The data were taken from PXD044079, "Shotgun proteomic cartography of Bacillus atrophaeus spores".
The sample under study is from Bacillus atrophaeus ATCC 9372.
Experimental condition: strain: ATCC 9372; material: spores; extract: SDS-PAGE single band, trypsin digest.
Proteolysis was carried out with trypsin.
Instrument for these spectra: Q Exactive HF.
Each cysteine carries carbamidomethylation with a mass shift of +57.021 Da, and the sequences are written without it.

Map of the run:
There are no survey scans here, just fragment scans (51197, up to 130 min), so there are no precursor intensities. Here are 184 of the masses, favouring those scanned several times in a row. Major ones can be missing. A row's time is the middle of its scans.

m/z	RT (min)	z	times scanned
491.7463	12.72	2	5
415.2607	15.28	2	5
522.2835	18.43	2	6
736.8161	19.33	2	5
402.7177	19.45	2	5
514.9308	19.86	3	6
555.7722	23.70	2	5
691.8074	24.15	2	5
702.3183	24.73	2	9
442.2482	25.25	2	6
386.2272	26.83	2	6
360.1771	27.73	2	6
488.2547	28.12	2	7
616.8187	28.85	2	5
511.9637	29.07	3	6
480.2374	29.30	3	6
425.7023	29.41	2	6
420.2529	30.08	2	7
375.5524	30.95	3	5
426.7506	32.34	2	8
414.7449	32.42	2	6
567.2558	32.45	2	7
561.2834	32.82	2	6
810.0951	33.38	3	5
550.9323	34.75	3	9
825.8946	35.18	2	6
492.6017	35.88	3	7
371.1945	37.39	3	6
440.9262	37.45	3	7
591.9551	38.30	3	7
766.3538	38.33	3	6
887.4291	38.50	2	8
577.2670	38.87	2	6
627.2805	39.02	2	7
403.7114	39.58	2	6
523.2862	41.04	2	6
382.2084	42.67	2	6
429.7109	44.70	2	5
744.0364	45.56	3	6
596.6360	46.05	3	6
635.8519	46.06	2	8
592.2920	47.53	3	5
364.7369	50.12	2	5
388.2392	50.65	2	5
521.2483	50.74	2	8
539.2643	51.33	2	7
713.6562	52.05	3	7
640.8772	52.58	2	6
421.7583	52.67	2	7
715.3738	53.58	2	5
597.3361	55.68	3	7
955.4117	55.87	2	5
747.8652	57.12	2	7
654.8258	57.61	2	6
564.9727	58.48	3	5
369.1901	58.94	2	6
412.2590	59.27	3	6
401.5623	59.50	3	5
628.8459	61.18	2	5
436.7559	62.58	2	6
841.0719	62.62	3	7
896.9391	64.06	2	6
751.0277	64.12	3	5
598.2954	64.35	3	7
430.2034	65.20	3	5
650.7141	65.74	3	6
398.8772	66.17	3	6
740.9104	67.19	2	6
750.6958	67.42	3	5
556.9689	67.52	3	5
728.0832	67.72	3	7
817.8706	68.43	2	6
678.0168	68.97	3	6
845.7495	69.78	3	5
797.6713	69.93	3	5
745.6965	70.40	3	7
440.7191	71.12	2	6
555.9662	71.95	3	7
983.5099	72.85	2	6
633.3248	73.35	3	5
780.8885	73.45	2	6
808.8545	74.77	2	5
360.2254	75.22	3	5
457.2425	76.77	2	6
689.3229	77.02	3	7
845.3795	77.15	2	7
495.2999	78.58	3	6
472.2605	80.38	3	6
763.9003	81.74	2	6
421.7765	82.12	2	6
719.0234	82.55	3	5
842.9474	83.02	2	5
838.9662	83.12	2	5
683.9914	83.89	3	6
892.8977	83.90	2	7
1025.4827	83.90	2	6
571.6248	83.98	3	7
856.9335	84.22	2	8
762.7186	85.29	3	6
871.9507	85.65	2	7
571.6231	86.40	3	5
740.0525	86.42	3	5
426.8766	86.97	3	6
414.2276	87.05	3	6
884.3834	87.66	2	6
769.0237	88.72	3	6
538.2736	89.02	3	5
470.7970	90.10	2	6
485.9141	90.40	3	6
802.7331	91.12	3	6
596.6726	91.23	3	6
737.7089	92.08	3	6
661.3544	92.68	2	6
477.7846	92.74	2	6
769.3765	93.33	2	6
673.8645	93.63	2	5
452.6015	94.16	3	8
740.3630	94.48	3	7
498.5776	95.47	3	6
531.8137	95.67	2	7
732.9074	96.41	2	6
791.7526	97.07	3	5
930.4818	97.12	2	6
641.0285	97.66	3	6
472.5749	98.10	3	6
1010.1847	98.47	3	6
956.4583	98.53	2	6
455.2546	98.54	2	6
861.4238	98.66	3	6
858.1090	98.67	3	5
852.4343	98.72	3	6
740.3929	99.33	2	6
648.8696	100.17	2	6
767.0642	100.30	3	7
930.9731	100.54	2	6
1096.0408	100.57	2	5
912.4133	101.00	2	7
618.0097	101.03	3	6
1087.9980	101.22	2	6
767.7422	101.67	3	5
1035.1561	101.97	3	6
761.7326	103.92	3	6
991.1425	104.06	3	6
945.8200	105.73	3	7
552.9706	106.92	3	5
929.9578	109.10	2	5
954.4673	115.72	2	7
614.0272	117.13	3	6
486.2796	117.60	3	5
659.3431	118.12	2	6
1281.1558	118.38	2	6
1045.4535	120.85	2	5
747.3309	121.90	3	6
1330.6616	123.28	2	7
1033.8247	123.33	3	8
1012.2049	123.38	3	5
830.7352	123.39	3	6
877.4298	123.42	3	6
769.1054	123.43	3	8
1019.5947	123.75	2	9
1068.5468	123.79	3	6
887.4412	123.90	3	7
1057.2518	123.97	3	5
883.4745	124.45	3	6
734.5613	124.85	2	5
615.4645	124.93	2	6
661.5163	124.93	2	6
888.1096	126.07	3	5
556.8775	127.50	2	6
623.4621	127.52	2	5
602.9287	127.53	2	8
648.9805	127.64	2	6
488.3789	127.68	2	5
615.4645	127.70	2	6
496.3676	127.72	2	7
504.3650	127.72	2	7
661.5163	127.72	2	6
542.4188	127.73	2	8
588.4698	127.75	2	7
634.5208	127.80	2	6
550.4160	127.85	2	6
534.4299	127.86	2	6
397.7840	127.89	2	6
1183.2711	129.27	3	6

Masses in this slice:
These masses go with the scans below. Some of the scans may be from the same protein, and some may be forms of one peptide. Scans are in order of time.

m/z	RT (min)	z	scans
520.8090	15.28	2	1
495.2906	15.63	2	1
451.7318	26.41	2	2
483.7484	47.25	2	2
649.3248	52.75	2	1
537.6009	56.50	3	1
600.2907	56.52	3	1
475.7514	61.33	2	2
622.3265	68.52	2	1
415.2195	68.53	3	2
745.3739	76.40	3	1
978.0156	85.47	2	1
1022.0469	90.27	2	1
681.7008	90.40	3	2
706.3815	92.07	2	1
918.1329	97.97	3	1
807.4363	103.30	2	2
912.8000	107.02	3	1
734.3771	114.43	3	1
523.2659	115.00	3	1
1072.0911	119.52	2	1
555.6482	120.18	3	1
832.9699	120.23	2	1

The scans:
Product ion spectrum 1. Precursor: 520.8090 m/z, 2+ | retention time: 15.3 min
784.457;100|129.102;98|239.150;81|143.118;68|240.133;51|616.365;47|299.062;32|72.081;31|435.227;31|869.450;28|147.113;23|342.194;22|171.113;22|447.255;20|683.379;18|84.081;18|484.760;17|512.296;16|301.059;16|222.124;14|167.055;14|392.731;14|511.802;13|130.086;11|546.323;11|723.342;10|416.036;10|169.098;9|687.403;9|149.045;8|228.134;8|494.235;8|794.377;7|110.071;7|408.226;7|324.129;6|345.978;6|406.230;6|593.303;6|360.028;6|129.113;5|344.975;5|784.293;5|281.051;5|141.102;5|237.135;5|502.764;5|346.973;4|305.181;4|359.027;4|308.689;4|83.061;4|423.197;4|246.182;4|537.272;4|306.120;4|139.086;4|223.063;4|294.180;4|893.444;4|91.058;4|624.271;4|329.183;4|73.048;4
Peptide candidates:
1. QKPAPLTSAK	near certain
Assigned peaks: 147.113 = y1; 305.181 = y3; 406.230 = y4; 616.365 = y6; 308.689 = y6++; 687.403 = y7; 784.457 = y8; 392.731 = y8++; 129.102 = y1-H2O; 130.086 = y1-NH3; 239.150 = b2-H2O; 240.133 = b2-NH3; 408.226 = b4-NH3; 511.802 = precursor-H2O++; 512.296 = precursor-NH3++; 84.081 = imm. K-NH3
Probably mixed in: AVGEHVSNVK/2 at m/z 520.28, with 171.113 = b2; 228.134 = b3; 246.182 = y2; 447.255 = y4; 494.235 = b5; 546.323 = y5; 593.303 = b6; 683.379 = y6; 794.377 = b8; 869.450 = y8; 893.444 = b9

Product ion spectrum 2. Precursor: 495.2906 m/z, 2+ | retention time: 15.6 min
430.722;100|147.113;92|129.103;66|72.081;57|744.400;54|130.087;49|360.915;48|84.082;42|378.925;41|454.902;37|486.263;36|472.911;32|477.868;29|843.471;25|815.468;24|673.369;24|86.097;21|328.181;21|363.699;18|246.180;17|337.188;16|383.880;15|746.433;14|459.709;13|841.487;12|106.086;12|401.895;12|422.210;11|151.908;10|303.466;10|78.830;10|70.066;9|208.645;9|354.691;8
Peptide candidates:
1. SRLSQTAVK	likely
Assigned peaks: 147.113 = y1; 246.180 = y2; 746.433 = y7; 673.369 = b6; 337.188 = b6++; 744.400 = b7; 843.471 = b8; 129.103 = y1-H2O; 130.087 = y1-NH3; 328.181 = b6-H2O++; 363.699 = b7-H2O++; 815.468 = a8; 72.081 = imm. V; 84.082 = imm. K-NH3; 86.097 = imm. L/I

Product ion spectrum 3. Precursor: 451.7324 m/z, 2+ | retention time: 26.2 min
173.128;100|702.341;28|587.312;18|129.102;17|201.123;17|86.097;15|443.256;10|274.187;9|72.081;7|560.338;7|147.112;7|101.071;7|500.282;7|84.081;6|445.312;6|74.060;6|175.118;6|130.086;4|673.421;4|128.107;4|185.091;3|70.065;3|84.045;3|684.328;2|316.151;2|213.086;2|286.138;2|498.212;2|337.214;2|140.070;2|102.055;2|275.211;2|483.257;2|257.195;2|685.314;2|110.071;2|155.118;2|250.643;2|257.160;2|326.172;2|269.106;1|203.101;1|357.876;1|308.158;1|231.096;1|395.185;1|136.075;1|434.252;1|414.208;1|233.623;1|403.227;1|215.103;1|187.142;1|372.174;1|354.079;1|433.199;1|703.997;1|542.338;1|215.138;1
Peptide candidates:
1. TVDSPEVR	near certain
Assigned peaks: 175.118 = y1; 274.187 = y2; 403.227 = y3; 500.282 = y4; 250.643 = y4++; 587.312 = y5; 702.341 = y6; 201.123 = b2; 316.151 = b3; 257.160 = y2-NH3; 483.257 = y4-NH3; 684.328 = y6-H2O; 685.314 = y6-NH3; 74.060 = a1; 173.128 = a2; 185.091 = int SP; 215.103 = int VD; 308.158 = int PEV-H2O; 326.172 = int PEV; 70.065 = imm. P; 72.081 = imm. V; 84.045 = imm. E-H2O; 102.055 = imm. E

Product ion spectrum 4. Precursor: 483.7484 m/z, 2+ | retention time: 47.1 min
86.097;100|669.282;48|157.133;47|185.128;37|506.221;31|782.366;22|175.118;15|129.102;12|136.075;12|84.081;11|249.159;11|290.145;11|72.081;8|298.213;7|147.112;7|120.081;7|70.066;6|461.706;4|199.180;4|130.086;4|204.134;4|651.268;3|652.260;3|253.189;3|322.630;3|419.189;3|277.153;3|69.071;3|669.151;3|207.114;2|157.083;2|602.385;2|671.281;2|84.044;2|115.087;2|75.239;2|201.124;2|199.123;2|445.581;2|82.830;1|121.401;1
Peptide candidates:
1. ALIYSEDR	near certain
Assigned peaks: 175.118 = y1; 290.145 = y2; 419.189 = y3; 506.221 = y4; 669.282 = y5; 782.366 = y6; 185.128 = b2; 298.213 = b3; 651.268 = y5-H2O; 652.260 = y5-NH3; 157.133 = a2; 249.159 = int IY-CO; 277.153 = int IY; 84.044 = imm. E-H2O; 86.097 = imm. L/I; 136.075 = imm. Y

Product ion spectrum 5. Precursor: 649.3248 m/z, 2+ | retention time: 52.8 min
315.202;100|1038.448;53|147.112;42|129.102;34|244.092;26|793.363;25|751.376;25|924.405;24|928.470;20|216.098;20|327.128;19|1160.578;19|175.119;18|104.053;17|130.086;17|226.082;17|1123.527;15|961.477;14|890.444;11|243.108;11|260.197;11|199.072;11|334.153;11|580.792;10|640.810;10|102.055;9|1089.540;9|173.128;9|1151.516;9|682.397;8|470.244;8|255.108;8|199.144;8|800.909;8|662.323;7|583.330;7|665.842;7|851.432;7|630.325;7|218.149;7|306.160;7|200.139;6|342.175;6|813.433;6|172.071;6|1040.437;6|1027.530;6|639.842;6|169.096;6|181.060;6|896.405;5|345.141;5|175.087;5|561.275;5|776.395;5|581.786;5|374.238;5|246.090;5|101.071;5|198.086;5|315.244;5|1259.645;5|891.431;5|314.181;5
Peptide candidates:
1. RFQETMMNIK	near certain
Assigned peaks: 147.112 = y1; 260.197 = y2; 374.238 = y3; 561.275 = b4; 662.323 = b5; 793.363 = b6; 924.405 = b7; 1038.448 = b8; 129.102 = y1-H2O; 130.086 = y1-NH3; 1123.527 = y9-H2O; 896.405 = a7; 640.810 = precursor-NH3++; 101.071 = imm. Q; 102.055 = imm. E; 104.053 = imm. M
Probably mixed in: NETVGNAVAQANKPNFDR/3 at m/z 648.99, with 175.119 = y1; 244.092 = b2; 345.141 = b3; 890.444 = y7; 961.477 = y8; 1089.540 = y9; 1160.578 = y10; 1259.645 = y11

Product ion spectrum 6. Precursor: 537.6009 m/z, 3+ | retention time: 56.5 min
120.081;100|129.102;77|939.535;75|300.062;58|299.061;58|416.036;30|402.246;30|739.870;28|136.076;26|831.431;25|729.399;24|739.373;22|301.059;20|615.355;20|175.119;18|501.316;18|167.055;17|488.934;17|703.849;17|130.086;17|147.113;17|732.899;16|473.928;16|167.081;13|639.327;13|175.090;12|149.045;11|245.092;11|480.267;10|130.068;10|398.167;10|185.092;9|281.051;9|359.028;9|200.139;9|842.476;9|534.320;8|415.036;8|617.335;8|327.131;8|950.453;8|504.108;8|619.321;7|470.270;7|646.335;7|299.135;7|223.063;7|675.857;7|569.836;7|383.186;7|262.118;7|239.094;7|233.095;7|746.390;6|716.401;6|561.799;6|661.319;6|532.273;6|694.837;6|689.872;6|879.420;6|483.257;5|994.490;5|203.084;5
Peptide candidates:
1. EMLDKGHETFYIK	very likely
Assigned peaks: 147.113 = y1; 994.490 = y8; 561.799 = y9++; 619.321 = y10++; 675.857 = y11++; 129.102 = y1-H2O; 130.086 = y1-NH3; 233.095 = a2; 120.081 = imm. F; 136.076 = imm. Y

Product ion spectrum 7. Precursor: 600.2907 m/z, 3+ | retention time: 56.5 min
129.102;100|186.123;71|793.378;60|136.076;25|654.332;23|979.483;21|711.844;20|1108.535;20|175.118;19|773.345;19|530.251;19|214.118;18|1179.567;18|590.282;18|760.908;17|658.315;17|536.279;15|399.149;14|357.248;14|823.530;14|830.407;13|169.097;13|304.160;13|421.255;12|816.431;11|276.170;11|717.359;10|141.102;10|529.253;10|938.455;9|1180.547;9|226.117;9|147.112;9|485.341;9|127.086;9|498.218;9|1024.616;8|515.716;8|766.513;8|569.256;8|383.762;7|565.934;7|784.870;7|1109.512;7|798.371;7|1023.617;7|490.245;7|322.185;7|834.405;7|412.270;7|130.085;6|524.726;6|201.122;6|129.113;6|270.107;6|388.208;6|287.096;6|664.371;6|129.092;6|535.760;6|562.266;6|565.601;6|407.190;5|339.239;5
Peptide candidates:
1. NVYDKAEGEEKDVFR	near certain
Assigned peaks: 175.118 = y1; 322.185 = y2; 421.255 = y3; 536.279 = y4; 664.371 = y5; 979.483 = y8; 490.245 = y8++; 1108.535 = y9; 1179.567 = y10; 590.282 = y10++; 654.332 = y11++; 711.844 = y12++; 793.378 = y13++; 529.253 = y13+++; 214.118 = b2; 388.208 = y6-H2O++; 784.870 = y13-NH3++; 834.405 = y14-NH3++; 186.123 = a2; 407.190 = int YDK; 129.113 = imm. R; 136.076 = imm. Y

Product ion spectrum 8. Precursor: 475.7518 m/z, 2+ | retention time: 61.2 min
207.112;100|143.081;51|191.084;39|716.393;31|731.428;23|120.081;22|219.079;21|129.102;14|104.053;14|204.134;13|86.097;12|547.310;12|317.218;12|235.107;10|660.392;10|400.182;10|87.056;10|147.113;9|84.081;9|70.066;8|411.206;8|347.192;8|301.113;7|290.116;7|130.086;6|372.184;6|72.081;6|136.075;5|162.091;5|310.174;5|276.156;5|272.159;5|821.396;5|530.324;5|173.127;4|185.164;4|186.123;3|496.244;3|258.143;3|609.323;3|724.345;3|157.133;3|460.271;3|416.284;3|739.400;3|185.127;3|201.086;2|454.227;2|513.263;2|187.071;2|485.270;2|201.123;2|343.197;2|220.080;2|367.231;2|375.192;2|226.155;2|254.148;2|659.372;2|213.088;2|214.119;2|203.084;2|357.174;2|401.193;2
Peptide candidates:
1. SFGENVLGK	near certain
Assigned peaks: 147.113 = y1; 204.134 = y2; 317.218 = y3; 416.284 = y4; 530.324 = y5; 659.372 = y6; 716.393 = y7; 235.107 = b2; 129.102 = y1-H2O; 130.086 = y1-NH3; 186.123 = y2-H2O; 207.112 = a2; 301.113 = int GEN; 400.182 = int GENV; 72.081 = imm. V; 84.081 = imm. K-NH3; 86.097 = imm. L/I; 87.056 = imm. N; 120.081 = imm. F

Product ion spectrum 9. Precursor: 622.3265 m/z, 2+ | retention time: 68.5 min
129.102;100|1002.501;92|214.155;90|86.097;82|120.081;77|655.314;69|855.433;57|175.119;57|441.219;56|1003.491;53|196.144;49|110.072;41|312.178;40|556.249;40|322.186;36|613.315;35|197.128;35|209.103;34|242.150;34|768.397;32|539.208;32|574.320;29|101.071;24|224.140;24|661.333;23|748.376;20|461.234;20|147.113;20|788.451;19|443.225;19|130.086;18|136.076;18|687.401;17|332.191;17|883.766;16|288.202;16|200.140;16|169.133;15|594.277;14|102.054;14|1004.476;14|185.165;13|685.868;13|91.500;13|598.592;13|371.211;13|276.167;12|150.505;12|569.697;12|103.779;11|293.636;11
Peptide candidates:
1. QIFSLVDEHR	near certain
Assigned peaks: 175.119 = y1; 312.178 = y2; 441.219 = y3; 556.249 = y4; 655.314 = y5; 768.397 = y6; 855.433 = y7; 1002.501 = y8; 242.150 = b2; 224.140 = b2-H2O; 371.211 = b3-H2O; 101.071 = a1; 214.155 = a2; 613.315 = precursor-H2O++; 86.097 = imm. L/I; 102.054 = imm. E; 110.072 = imm. H; 120.081 = imm. F

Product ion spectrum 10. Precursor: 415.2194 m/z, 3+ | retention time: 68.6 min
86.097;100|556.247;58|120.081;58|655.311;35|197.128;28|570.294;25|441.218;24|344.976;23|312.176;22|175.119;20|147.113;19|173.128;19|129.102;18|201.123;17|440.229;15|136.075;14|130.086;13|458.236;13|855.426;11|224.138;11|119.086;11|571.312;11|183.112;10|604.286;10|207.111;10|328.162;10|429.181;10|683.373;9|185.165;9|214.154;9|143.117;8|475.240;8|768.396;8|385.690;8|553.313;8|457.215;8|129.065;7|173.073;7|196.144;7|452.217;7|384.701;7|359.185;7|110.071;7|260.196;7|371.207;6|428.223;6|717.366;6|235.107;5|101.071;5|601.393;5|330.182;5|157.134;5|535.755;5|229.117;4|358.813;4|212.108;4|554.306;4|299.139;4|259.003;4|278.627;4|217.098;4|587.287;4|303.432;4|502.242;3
The same neutral mass as scan 9, in a different charge state and at about the same time. The peaks in common include scan 9's y1, y2, y3, y4, y5, y6 and y7.
Peptide candidates:
1. QIFSLVDEHR	near certain
Assigned peaks: 175.119 = y1; 312.176 = y2; 441.218 = y3; 556.247 = y4; 278.627 = y4++; 655.311 = y5; 328.162 = y5++; 768.396 = y6; 384.701 = y6++; 855.426 = y7; 428.223 = y7++; 212.108 = y3-H2O++; 224.138 = b2-H2O; 371.207 = b3-H2O; 458.236 = b4-H2O; 571.312 = b5-H2O; 101.071 = a1; 214.154 = a2; 173.128 = int SL-CO; 183.112 = int SL-H2O; 201.123 = int SL; 207.111 = int FS-CO; 217.098 = int FS-H2O; 235.107 = int FS; 86.097 = imm. L/I; 110.071 = imm. H; 120.081 = imm. F

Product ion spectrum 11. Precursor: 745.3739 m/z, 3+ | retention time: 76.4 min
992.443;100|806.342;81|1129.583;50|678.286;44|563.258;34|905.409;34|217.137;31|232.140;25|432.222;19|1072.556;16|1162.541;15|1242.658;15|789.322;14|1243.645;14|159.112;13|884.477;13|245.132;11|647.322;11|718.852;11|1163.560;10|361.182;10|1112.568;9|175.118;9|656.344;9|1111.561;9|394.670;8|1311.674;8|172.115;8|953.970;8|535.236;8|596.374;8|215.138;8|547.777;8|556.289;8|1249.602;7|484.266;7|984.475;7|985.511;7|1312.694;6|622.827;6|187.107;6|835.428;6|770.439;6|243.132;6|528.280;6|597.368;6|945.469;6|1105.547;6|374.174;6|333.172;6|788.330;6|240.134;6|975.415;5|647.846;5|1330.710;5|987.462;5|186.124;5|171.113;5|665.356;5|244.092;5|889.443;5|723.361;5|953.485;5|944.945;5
Peptide candidates:
1. KPGSIISSNTSGISVQDMAEGR	near certain
Assigned peaks: 175.118 = y1; 232.140 = y2; 361.182 = y3; 432.222 = y4; 563.258 = y5; 678.286 = y6; 806.342 = y7; 905.409 = y8; 992.443 = y9; 1162.541 = y11; 596.374 = b6; 770.439 = b8; 884.477 = b9; 1072.556 = b11; 1129.583 = b12; 1242.658 = b13; 665.356 = b14++; 788.330 = y7-H2O; 789.322 = y7-NH3; 394.670 = y7-H2O++; 975.415 = y9-NH3; 484.266 = b10-H2O++; 1111.561 = b12-H2O; 1112.568 = b12-NH3; 556.289 = b12-H2O++; 1311.674 = b14-H2O; 656.344 = b14-H2O++; 159.112 = int SV-CO; 171.113 = int GI; 187.107 = int SV; 244.092 = int QD

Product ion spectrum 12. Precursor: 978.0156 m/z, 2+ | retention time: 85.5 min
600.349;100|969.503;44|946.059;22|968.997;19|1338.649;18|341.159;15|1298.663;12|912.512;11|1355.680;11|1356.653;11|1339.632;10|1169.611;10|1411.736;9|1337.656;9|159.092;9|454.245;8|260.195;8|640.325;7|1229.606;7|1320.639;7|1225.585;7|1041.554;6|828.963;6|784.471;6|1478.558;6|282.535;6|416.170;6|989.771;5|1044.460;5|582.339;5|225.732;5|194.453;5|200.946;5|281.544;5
Peptide candidates:
1. QSAEKLEQEGAAIPGWIK	near certain
Assigned peaks: 260.195 = y2; 600.349 = y5; 784.471 = y7; 912.512 = y9; 1041.554 = y10; 1169.611 = y11; 1298.663 = y12; 1411.736 = y13; 416.170 = b4; 1355.680 = b13; 640.325 = b6-NH3; 1225.585 = b12-NH3; 1337.656 = b13-H2O; 1338.649 = b13-NH3; 968.997 = precursor-H2O++; 969.503 = precursor-NH3++; 341.159 = int PGW; 159.092 = imm. W

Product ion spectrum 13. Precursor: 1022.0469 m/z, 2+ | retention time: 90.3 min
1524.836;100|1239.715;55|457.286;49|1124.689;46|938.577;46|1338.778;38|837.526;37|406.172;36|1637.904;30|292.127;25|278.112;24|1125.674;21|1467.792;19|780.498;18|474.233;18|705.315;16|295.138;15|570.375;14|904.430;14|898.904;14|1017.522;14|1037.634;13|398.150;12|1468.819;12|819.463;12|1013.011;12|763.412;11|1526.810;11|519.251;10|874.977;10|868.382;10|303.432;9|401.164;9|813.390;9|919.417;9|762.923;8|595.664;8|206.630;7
Peptide candidates:
1. GGYQIGEVDSVTGPLIGRPK	near certain
Assigned peaks: 457.286 = y4; 570.375 = y5; 780.498 = y7; 837.526 = y8; 938.577 = y9; 1037.634 = y10; 1124.689 = y11; 1239.715 = y12; 1338.778 = y13; 1467.792 = y14; 1524.836 = y15; 762.923 = y15++; 1637.904 = y16; 819.463 = y16++; 278.112 = b3; 406.172 = b4; 519.251 = b5; 705.315 = b7; 919.417 = b9; 874.977 = y17-NH3++; 292.127 = int YQ; 401.164 = int GEVD

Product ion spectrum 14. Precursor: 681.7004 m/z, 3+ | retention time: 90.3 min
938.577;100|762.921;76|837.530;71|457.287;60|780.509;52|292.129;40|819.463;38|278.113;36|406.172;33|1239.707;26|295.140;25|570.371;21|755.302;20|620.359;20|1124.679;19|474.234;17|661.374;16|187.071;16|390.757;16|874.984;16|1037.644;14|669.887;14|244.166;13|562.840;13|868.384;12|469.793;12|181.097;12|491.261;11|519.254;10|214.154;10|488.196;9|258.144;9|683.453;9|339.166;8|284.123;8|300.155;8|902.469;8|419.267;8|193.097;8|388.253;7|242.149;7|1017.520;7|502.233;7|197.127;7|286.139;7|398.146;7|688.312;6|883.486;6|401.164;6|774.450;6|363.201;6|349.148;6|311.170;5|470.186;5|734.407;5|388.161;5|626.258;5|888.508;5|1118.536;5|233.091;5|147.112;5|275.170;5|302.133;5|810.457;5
Same neutral mass as scan 13, in a different charge state and at about the same time. The peaks in common include scan 13's y7, y8, y9, y10, y11, y12, y15++ and y16++.
Peptide candidates:
1. GGYQIGEVDSVTGPLIGRPK	near certain
Assigned peaks: 147.112 = y1; 244.166 = y2; 457.287 = y4; 570.371 = y5; 683.453 = y6; 780.509 = y7; 390.757 = y7++; 837.530 = y8; 419.267 = y8++; 938.577 = y9; 469.793 = y9++; 1037.644 = y10; 1124.679 = y11; 562.840 = y11++; 1239.707 = y12; 620.359 = y12++; 669.887 = y13++; 734.407 = y14++; 762.921 = y15++; 819.463 = y16++; 883.486 = y17++; 278.113 = b3; 406.172 = b4; 519.254 = b5; 661.374 = y13-NH3++; 810.457 = y16-H2O++; 874.984 = y17-NH3++; 388.161 = b4-H2O; 502.233 = b5-NH3; 491.261 = a5; 187.071 = int GE; 214.154 = int QI-CO; 242.149 = int QI; 258.144 = int VTG; 284.123 = int VDS-H2O; 286.139 = int GEV; 292.129 = int YQ; 300.155 = int IGE; 302.133 = int VDS; 349.148 = int GYQ; 401.164 = int GEVD

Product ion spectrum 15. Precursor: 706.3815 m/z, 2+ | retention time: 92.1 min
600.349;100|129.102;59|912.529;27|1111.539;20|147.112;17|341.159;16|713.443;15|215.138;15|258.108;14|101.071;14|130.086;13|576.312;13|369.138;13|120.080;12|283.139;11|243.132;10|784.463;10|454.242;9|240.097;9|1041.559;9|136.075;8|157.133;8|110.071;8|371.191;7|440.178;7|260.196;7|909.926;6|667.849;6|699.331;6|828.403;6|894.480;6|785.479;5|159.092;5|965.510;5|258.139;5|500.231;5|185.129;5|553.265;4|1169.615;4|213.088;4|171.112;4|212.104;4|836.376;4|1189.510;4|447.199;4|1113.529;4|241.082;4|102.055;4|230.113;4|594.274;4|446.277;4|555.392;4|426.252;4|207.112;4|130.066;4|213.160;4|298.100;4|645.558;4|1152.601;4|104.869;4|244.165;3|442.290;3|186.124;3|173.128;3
Relative to scan 12, the neutral mass is about 543.27 Da lighter. Shared peaks include scan 12's y2, y5, y7, y9, y10 and y11.
Peptide candidates:
1. LEQEGAAIPGWIK	near certain
Assigned peaks: 147.112 = y1; 260.196 = y2; 446.277 = y3; 600.349 = y5; 713.443 = y6; 784.463 = y7; 912.529 = y9; 1041.559 = y10; 1169.615 = y11; 243.132 = b2; 371.191 = b3; 500.231 = b4; 699.331 = b7; 129.102 = y1-H2O; 130.086 = y1-NH3; 1152.601 = y11-NH3; 576.312 = y11-H2O++; 215.138 = a2; 157.133 = int AI-CO; 185.129 = int AI; 230.113 = int EQ-CO; 240.097 = int EQ-H2O; 258.108 = int EQ; 341.159 = int PGW; 454.242 = int IPGW; 101.071 = imm. Q; 102.055 = imm. E; 159.092 = imm. W

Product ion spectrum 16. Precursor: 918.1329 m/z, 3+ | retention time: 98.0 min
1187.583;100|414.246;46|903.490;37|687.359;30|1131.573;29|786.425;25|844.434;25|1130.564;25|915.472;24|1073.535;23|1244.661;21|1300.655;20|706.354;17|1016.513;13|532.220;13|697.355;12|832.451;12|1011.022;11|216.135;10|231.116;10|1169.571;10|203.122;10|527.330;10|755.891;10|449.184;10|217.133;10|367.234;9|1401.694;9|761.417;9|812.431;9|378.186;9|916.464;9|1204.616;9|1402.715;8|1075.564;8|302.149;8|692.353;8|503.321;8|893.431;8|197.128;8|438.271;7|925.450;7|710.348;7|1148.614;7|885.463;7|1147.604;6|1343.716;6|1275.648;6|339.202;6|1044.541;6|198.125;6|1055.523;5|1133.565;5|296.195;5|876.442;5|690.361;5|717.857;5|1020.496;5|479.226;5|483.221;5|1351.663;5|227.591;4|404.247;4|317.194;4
Peptide candidates:
1. YSSKPVVAAPFGM(ox)TLGGGTEVCLPAAR	near certain
Assigned peaks: 317.194 = y3; 414.246 = y4; 527.330 = y5; 687.359 = y6; 786.425 = y7; 915.472 = y8; 1016.513 = y9; 1073.535 = y10; 1130.564 = y11; 1187.583 = y12; 1300.655 = y13; 1401.694 = y14; 925.450 = y18++; 761.417 = b7; 832.451 = b8; 903.490 = b9; 1147.604 = b11; 1204.616 = b12; 1351.663 = b13; 1055.523 = y10-H2O; 1169.571 = y12-H2O; 692.353 = y14-H2O++; 717.857 = b14-H2O++; 197.128 = int PV; 216.135 = int SK; 296.195 = int PVV; 302.149 = int PFG; 339.202 = int VAAP; 367.234 = int PVVA; 438.271 = int PVVAA; 449.184 = int PFGM(ox); 1131.573 = y11 iso1; 1148.614 = b11 iso1

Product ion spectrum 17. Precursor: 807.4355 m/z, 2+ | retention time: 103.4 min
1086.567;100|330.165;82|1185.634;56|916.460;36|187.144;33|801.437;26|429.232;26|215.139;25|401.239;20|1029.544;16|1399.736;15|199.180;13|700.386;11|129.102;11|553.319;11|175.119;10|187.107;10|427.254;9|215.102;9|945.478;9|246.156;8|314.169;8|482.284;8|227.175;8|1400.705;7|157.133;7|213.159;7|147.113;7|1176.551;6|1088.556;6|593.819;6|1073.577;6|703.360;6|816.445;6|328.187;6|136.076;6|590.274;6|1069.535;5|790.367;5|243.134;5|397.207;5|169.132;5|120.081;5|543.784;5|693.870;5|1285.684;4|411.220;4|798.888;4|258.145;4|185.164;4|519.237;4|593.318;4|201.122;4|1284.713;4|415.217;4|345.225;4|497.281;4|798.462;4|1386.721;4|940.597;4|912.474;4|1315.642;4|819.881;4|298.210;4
Peptide candidates:
1. TLDVVGLDTFAHVAR	near certain
Assigned peaks: 175.119 = y1; 246.156 = y2; 345.225 = y3; 482.284 = y4; 553.319 = y5; 700.386 = y6; 801.437 = y7; 916.460 = y8; 1029.544 = y9; 1086.567 = y10; 543.784 = y10++; 1185.634 = y11; 593.318 = y11++; 1284.713 = y12; 1399.736 = y13; 215.139 = b2; 330.165 = b3; 429.232 = b4; 1069.535 = y10-NH3; 411.220 = b4-H2O; 187.144 = a2; 401.239 = a4; 187.107 = int DV-CO; 215.102 = int DV; 314.169 = int DVV; 328.187 = int LDV; 120.081 = imm. F; 593.819 = y11++ iso1
Probably mixed in: LIAELKEILANEEK/2 at m/z 806.96, with 147.113 = y1; 227.175 = b2; 298.210 = b3; 427.254 = b4; 519.237 = y4; 590.274 = y5; 703.360 = y6; 816.445 = y7; 1073.577 = y9

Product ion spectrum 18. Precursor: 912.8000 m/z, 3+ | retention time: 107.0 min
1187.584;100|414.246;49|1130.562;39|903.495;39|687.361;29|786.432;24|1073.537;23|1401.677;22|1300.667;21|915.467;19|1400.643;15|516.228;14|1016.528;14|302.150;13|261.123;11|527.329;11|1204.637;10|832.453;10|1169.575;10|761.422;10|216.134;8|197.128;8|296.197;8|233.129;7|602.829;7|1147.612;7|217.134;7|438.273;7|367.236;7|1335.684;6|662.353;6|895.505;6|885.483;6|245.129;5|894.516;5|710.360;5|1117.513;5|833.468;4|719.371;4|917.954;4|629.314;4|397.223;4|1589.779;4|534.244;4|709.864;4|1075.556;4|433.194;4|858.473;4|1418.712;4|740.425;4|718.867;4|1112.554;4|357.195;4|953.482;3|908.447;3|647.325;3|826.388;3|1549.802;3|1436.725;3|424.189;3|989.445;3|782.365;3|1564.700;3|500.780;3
Against scan 16, the neutral mass is about 16.00 Da lighter. Shared peaks include that scan's y6, y7, y8, y9, y10, y11, y12 and y13. Shifted by that mass: that scan's b13 to 1335.684.
Peptide candidates:
1. YSSKPVVAAPFGMTLGGGTEVCLPAAR	near certain
Assigned peaks: 414.246 = y4; 527.329 = y5; 687.361 = y6; 786.432 = y7; 915.467 = y8; 1016.528 = y9; 1073.537 = y10; 1130.562 = y11; 1187.584 = y12; 1300.667 = y13; 1589.779 = y16; 662.353 = b6; 761.422 = b7; 832.453 = b8; 903.495 = b9; 500.780 = b10++; 1147.612 = b11; 1204.637 = b12; 602.829 = b12++; 1335.684 = b13; 1436.725 = b14; 718.867 = b14++; 1549.802 = b15; 397.223 = y4-NH3; 1112.554 = y11-H2O; 1169.575 = y12-H2O; 908.447 = y18-H2O++; 885.483 = b9-H2O; 1418.712 = b14-H2O; 709.864 = b14-H2O++; 710.360 = b14-NH3++; 197.128 = int PV; 216.134 = int SK; 217.134 = int PF-CO; 245.129 = int PF; 296.197 = int PVV; 302.150 = int PFG; 367.236 = int PVVA; 433.194 = int PFGM; 438.273 = int PVVAA; 647.325 = int PFGMTL; 719.371 = b14++ iso1

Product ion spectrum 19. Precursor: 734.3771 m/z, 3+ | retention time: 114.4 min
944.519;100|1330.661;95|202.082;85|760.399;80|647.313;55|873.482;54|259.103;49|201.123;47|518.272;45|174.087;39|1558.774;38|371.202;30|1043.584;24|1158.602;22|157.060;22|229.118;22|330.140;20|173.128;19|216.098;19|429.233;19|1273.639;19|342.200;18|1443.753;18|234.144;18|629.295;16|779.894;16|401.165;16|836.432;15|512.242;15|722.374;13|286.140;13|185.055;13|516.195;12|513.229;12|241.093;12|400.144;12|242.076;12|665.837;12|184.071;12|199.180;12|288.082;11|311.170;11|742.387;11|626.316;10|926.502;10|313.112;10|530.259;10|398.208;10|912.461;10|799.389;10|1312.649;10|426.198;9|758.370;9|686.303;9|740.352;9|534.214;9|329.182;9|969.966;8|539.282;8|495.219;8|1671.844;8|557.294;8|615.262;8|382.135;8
Peptide candidates:
1. NSGASLIDIGDDVALLEFHSK	near certain
Assigned peaks: 234.144 = y2; 371.202 = y3; 518.272 = y4; 647.313 = y5; 760.399 = y6; 873.482 = y7; 944.519 = y8; 1043.584 = y9; 1273.639 = y11; 1330.661 = y12; 665.837 = y12++; 1443.753 = y13; 722.374 = y13++; 1558.774 = y14; 779.894 = y14++; 1671.844 = y15; 836.432 = y15++; 202.082 = b2; 259.103 = b3; 330.140 = b4; 530.259 = b6; 758.370 = b8; 742.387 = y6-H2O; 926.502 = y8-H2O; 1312.649 = y12-H2O; 184.071 = b2-H2O; 185.055 = b2-NH3; 241.093 = b3-H2O; 242.076 = b3-NH3; 313.112 = b4-NH3; 400.144 = b5-NH3; 512.242 = b6-H2O; 513.229 = b6-NH3; 626.316 = b7-NH3; 740.352 = b8-H2O; 174.087 = a2; 173.128 = int SL-CO; 201.123 = int SL; 216.098 = int SGA; 229.118 = int ID; 286.140 = int DIG; 288.082 = int GDD; 329.182 = int GASL; 342.200 = int LID; 401.165 = int DIGD; 429.233 = int SLID

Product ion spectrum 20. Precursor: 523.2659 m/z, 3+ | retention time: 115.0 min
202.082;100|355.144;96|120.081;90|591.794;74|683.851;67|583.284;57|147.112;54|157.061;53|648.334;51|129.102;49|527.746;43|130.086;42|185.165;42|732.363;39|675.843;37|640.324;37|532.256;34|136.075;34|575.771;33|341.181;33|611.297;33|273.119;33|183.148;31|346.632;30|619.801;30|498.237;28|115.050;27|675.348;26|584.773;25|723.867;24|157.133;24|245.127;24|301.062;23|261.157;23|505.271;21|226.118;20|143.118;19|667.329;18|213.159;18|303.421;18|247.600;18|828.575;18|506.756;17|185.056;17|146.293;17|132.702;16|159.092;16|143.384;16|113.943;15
Peptide candidates:
1. SNAIGLDIIQMINK and a calcium ion in place of two protons (+37.947 Da), position not fixed by the fragments	toss-up
Assigned peaks: 147.112 = y1; 261.157 = y2; 505.271 = y4; 591.794 = y10++; 648.334 = y11++; 683.851 = y12++; 202.082 = b2; 273.119 = b3; 129.102 = y1-H2O; 130.086 = y1-NH3; 498.237 = y8-NH3++; 583.284 = y10-NH3++; 675.348 = y12-NH3++; 732.363 = y13-NH3++; 185.056 = b2-NH3; 245.127 = a3; 675.843 = y12-NH3++ iso1

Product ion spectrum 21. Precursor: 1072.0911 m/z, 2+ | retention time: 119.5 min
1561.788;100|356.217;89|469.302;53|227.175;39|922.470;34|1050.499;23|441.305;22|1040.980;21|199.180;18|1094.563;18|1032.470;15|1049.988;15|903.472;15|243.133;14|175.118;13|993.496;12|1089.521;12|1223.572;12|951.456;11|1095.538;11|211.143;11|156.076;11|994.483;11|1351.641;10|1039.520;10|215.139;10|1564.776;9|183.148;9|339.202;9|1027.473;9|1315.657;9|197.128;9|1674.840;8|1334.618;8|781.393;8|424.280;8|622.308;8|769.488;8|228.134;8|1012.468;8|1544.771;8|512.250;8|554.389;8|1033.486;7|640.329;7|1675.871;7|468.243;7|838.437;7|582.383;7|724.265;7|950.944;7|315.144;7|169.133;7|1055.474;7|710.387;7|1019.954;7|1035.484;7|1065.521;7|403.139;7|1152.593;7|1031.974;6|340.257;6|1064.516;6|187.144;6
Peptide candidates:
1. LLEIIPIQETAPDVVSFMK	near certain
Assigned peaks: 512.250 = y4; 710.387 = y6; 922.470 = y8; 993.496 = y9; 1094.563 = y10; 1351.641 = y12; 1561.788 = y14; 781.393 = y14++; 227.175 = b2; 356.217 = b3; 469.302 = b4; 582.383 = b5; 1334.618 = y12-NH3; 1544.771 = y14-NH3; 199.180 = a2; 441.305 = a4; 554.389 = a5; 183.148 = int IP-CO; 211.143 = int IP; 215.139 = int LE-CO; 243.133 = int LE; 339.202 = int PIQ; 468.243 = int PIQE; 640.329 = int PIQETA

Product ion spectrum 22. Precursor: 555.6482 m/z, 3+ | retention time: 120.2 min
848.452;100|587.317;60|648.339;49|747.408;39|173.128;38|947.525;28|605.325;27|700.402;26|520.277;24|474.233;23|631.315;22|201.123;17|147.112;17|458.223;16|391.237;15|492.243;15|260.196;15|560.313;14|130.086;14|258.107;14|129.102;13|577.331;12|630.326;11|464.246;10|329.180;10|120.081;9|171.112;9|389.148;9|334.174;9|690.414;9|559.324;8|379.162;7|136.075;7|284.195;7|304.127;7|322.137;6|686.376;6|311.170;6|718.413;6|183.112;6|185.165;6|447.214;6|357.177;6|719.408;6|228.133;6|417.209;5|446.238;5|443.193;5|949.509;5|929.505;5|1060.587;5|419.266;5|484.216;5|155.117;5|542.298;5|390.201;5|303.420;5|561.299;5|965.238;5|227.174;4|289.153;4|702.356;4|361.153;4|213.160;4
Peptide candidates:
1. IGTYGLLVTVQEMLK	near certain
Assigned peaks: 147.112 = y1; 260.196 = y2; 391.237 = y3; 520.277 = y4; 648.339 = y5; 747.408 = y6; 848.452 = y7; 947.525 = y8; 1060.587 = y9; 171.112 = b2; 492.243 = b5; 605.325 = b6; 718.413 = b7; 129.102 = y1-H2O; 130.086 = y1-NH3; 630.326 = y5-H2O; 631.315 = y5-NH3; 929.505 = y8-H2O; 417.209 = b4-H2O; 474.233 = b5-H2O; 587.317 = b6-H2O; 700.402 = b7-H2O; 464.246 = a5; 577.331 = a6; 690.414 = a7; 173.128 = int VT-CO; 183.112 = int VT-H2O; 185.165 = int LV-CO; 201.123 = int VT; 213.160 = int LV; 227.174 = int LL; 228.133 = int VQ; 258.107 = int QE; 284.195 = int GLL; 304.127 = int GTY-H2O; 311.170 = int TVQ-H2O; 322.137 = int GTY; 329.180 = int TVQ; 334.174 = int YGL; 357.177 = int VQE; 379.162 = int GTYG; 389.148 = int QEM; 458.223 = int TVQE; 136.075 = imm. Y

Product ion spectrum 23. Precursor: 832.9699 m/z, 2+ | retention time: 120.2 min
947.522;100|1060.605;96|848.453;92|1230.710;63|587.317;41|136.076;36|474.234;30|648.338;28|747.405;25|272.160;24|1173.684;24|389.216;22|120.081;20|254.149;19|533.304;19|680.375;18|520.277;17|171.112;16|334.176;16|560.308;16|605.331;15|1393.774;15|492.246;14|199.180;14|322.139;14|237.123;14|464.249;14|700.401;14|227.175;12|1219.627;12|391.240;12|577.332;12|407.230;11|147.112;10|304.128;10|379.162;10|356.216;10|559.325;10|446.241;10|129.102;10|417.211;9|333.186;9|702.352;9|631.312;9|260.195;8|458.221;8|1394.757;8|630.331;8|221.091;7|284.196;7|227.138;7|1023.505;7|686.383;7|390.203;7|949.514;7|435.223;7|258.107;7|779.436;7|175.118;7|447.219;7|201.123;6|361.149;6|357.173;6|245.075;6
Same neutral mass as scan 22, in a different charge state and at about the same time. The peaks in common include scan 22's y2, y3, y4, y5, y6, y7, y8 and y9.
Peptide candidates:
1. IGTYGLLVTVQEMLK	near certain
Assigned peaks: 147.112 = y1; 260.195 = y2; 391.240 = y3; 520.277 = y4; 648.338 = y5; 747.405 = y6; 848.453 = y7; 947.522 = y8; 1060.605 = y9; 1173.684 = y10; 1230.710 = y11; 1393.774 = y12; 171.112 = b2; 272.160 = b3; 435.223 = b4; 492.246 = b5; 605.331 = b6; 129.102 = y1-H2O; 630.331 = y5-H2O; 631.312 = y5-NH3; 254.149 = b3-H2O; 417.211 = b4-H2O; 474.234 = b5-H2O; 587.317 = b6-H2O; 700.401 = b7-H2O; 407.230 = a4; 464.249 = a5; 577.332 = a6; 199.180 = int LL-CO; 201.123 = int VT; 221.091 = int YG; 227.175 = int LL; 258.107 = int QE; 284.196 = int GLL; 304.128 = int GTY-H2O; 322.139 = int GTY; 334.176 = int YGL; 379.162 = int GTYG; 458.221 = int TVQE; 136.076 = imm. Y

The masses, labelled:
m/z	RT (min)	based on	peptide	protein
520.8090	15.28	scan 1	QKPAPLTSAK	Enoyl-CoA hydratase/3-hydroxyacyl-CoA dehydrogenase (A0ABM5M0Z0)
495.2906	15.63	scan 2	SRLSQTAVK (uncertain)	Enoyl-CoA hydratase/3-hydroxyacyl-CoA dehydrogenase (A0ABM5M0Z0), if the peptide is right
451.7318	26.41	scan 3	TVDSPEVR	Enoyl-CoA hydratase/3-hydroxyacyl-CoA dehydrogenase (A0ABM5M0Z0)
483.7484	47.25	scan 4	ALIYSEDR	Enoyl-CoA hydratase/3-hydroxyacyl-CoA dehydrogenase (A0ABM5M0Z0)
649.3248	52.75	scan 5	RFQETMMNIK	Enoyl-CoA hydratase/3-hydroxyacyl-CoA dehydrogenase (A0ABM5M0Z0)
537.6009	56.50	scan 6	EMLDKGHETFYIK	Enoyl-CoA hydratase/3-hydroxyacyl-CoA dehydrogenase (A0ABM5M0Z0)
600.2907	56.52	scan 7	NVYDKAEGEEKDVFR	Enoyl-CoA hydratase/3-hydroxyacyl-CoA dehydrogenase (A0ABM5M0Z0)
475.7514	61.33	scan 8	SFGENVLGK	Enoyl-CoA hydratase/3-hydroxyacyl-CoA dehydrogenase (A0ABM5M0Z0)
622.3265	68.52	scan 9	QIFSLVDEHR	Enoyl-CoA hydratase/3-hydroxyacyl-CoA dehydrogenase (A0ABM5M0Z0)
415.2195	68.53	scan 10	QIFSLVDEHR	Enoyl-CoA hydratase/3-hydroxyacyl-CoA dehydrogenase (A0ABM5M0Z0)
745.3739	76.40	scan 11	KPGSIISSNTSGISVQDMAEGR	Enoyl-CoA hydratase/3-hydroxyacyl-CoA dehydrogenase (A0ABM5M0Z0)
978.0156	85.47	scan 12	QSAEKLEQEGAAIPGWIK	Enoyl-CoA hydratase/3-hydroxyacyl-CoA dehydrogenase (A0ABM5M0Z0)
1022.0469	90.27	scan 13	GGYQIGEVDSVTGPLIGRPK	Enoyl-CoA hydratase/3-hydroxyacyl-CoA dehydrogenase (A0ABM5M0Z0)
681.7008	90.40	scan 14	GGYQIGEVDSVTGPLIGRPK	Enoyl-CoA hydratase/3-hydroxyacyl-CoA dehydrogenase (A0ABM5M0Z0)
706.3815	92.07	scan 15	LEQEGAAIPGWIK	Enoyl-CoA hydratase/3-hydroxyacyl-CoA dehydrogenase (A0ABM5M0Z0)
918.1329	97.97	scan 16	YSSKPVVAAPFGM(ox)TLGGGTEVCLPAAR	Enoyl-CoA hydratase/3-hydroxyacyl-CoA dehydrogenase (A0ABM5M0Z0)
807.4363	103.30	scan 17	TLDVVGLDTFAHVAR	Enoyl-CoA hydratase/3-hydroxyacyl-CoA dehydrogenase (A0ABM5M0Z0)
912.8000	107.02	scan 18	YSSKPVVAAPFGMTLGGGTEVCLPAAR	Enoyl-CoA hydratase/3-hydroxyacyl-CoA dehydrogenase (A0ABM5M0Z0)
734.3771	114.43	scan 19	NSGASLIDIGDDVALLEFHSK	Enoyl-CoA hydratase/3-hydroxyacyl-CoA dehydrogenase (A0ABM5M0Z0)
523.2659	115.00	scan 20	SNAIGLDIIQMINK and a calcium ion in place of two protons (+37.947 Da), position not fixed by the fragments (only a guess)	Enoyl-CoA hydratase/3-hydroxyacyl-CoA dehydrogenase (A0ABM5M0Z0), if the peptide is right
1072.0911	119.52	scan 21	LLEIIPIQETAPDVVSFMK	Enoyl-CoA hydratase/3-hydroxyacyl-CoA dehydrogenase (A0ABM5M0Z0)
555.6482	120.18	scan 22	IGTYGLLVTVQEMLK	Enoyl-CoA hydratase/3-hydroxyacyl-CoA dehydrogenase (A0ABM5M0Z0)
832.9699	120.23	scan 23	IGTYGLLVTVQEMLK	Enoyl-CoA hydratase/3-hydroxyacyl-CoA dehydrogenase (A0ABM5M0Z0)

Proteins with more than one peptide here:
- Scans 1, 3, 4, 5, 6, 7, 8, 9, 10, 11, 12, 13, 14, 15, 16, 17, 18, 19, 21, 22 and 23: 17 peptides of Enoyl-CoA hydratase/3-hydroxyacyl-CoA dehydrogenase (BATR1942_14340, A0ABM5M0Z0). These scans cover residues 51-58, 72-81, 117-148, 170-197, 213-247, 253-282, 348-355, 410-440, 478-498 and 560-596 of its 792 residues. Scans 2 and 20 may belong here too.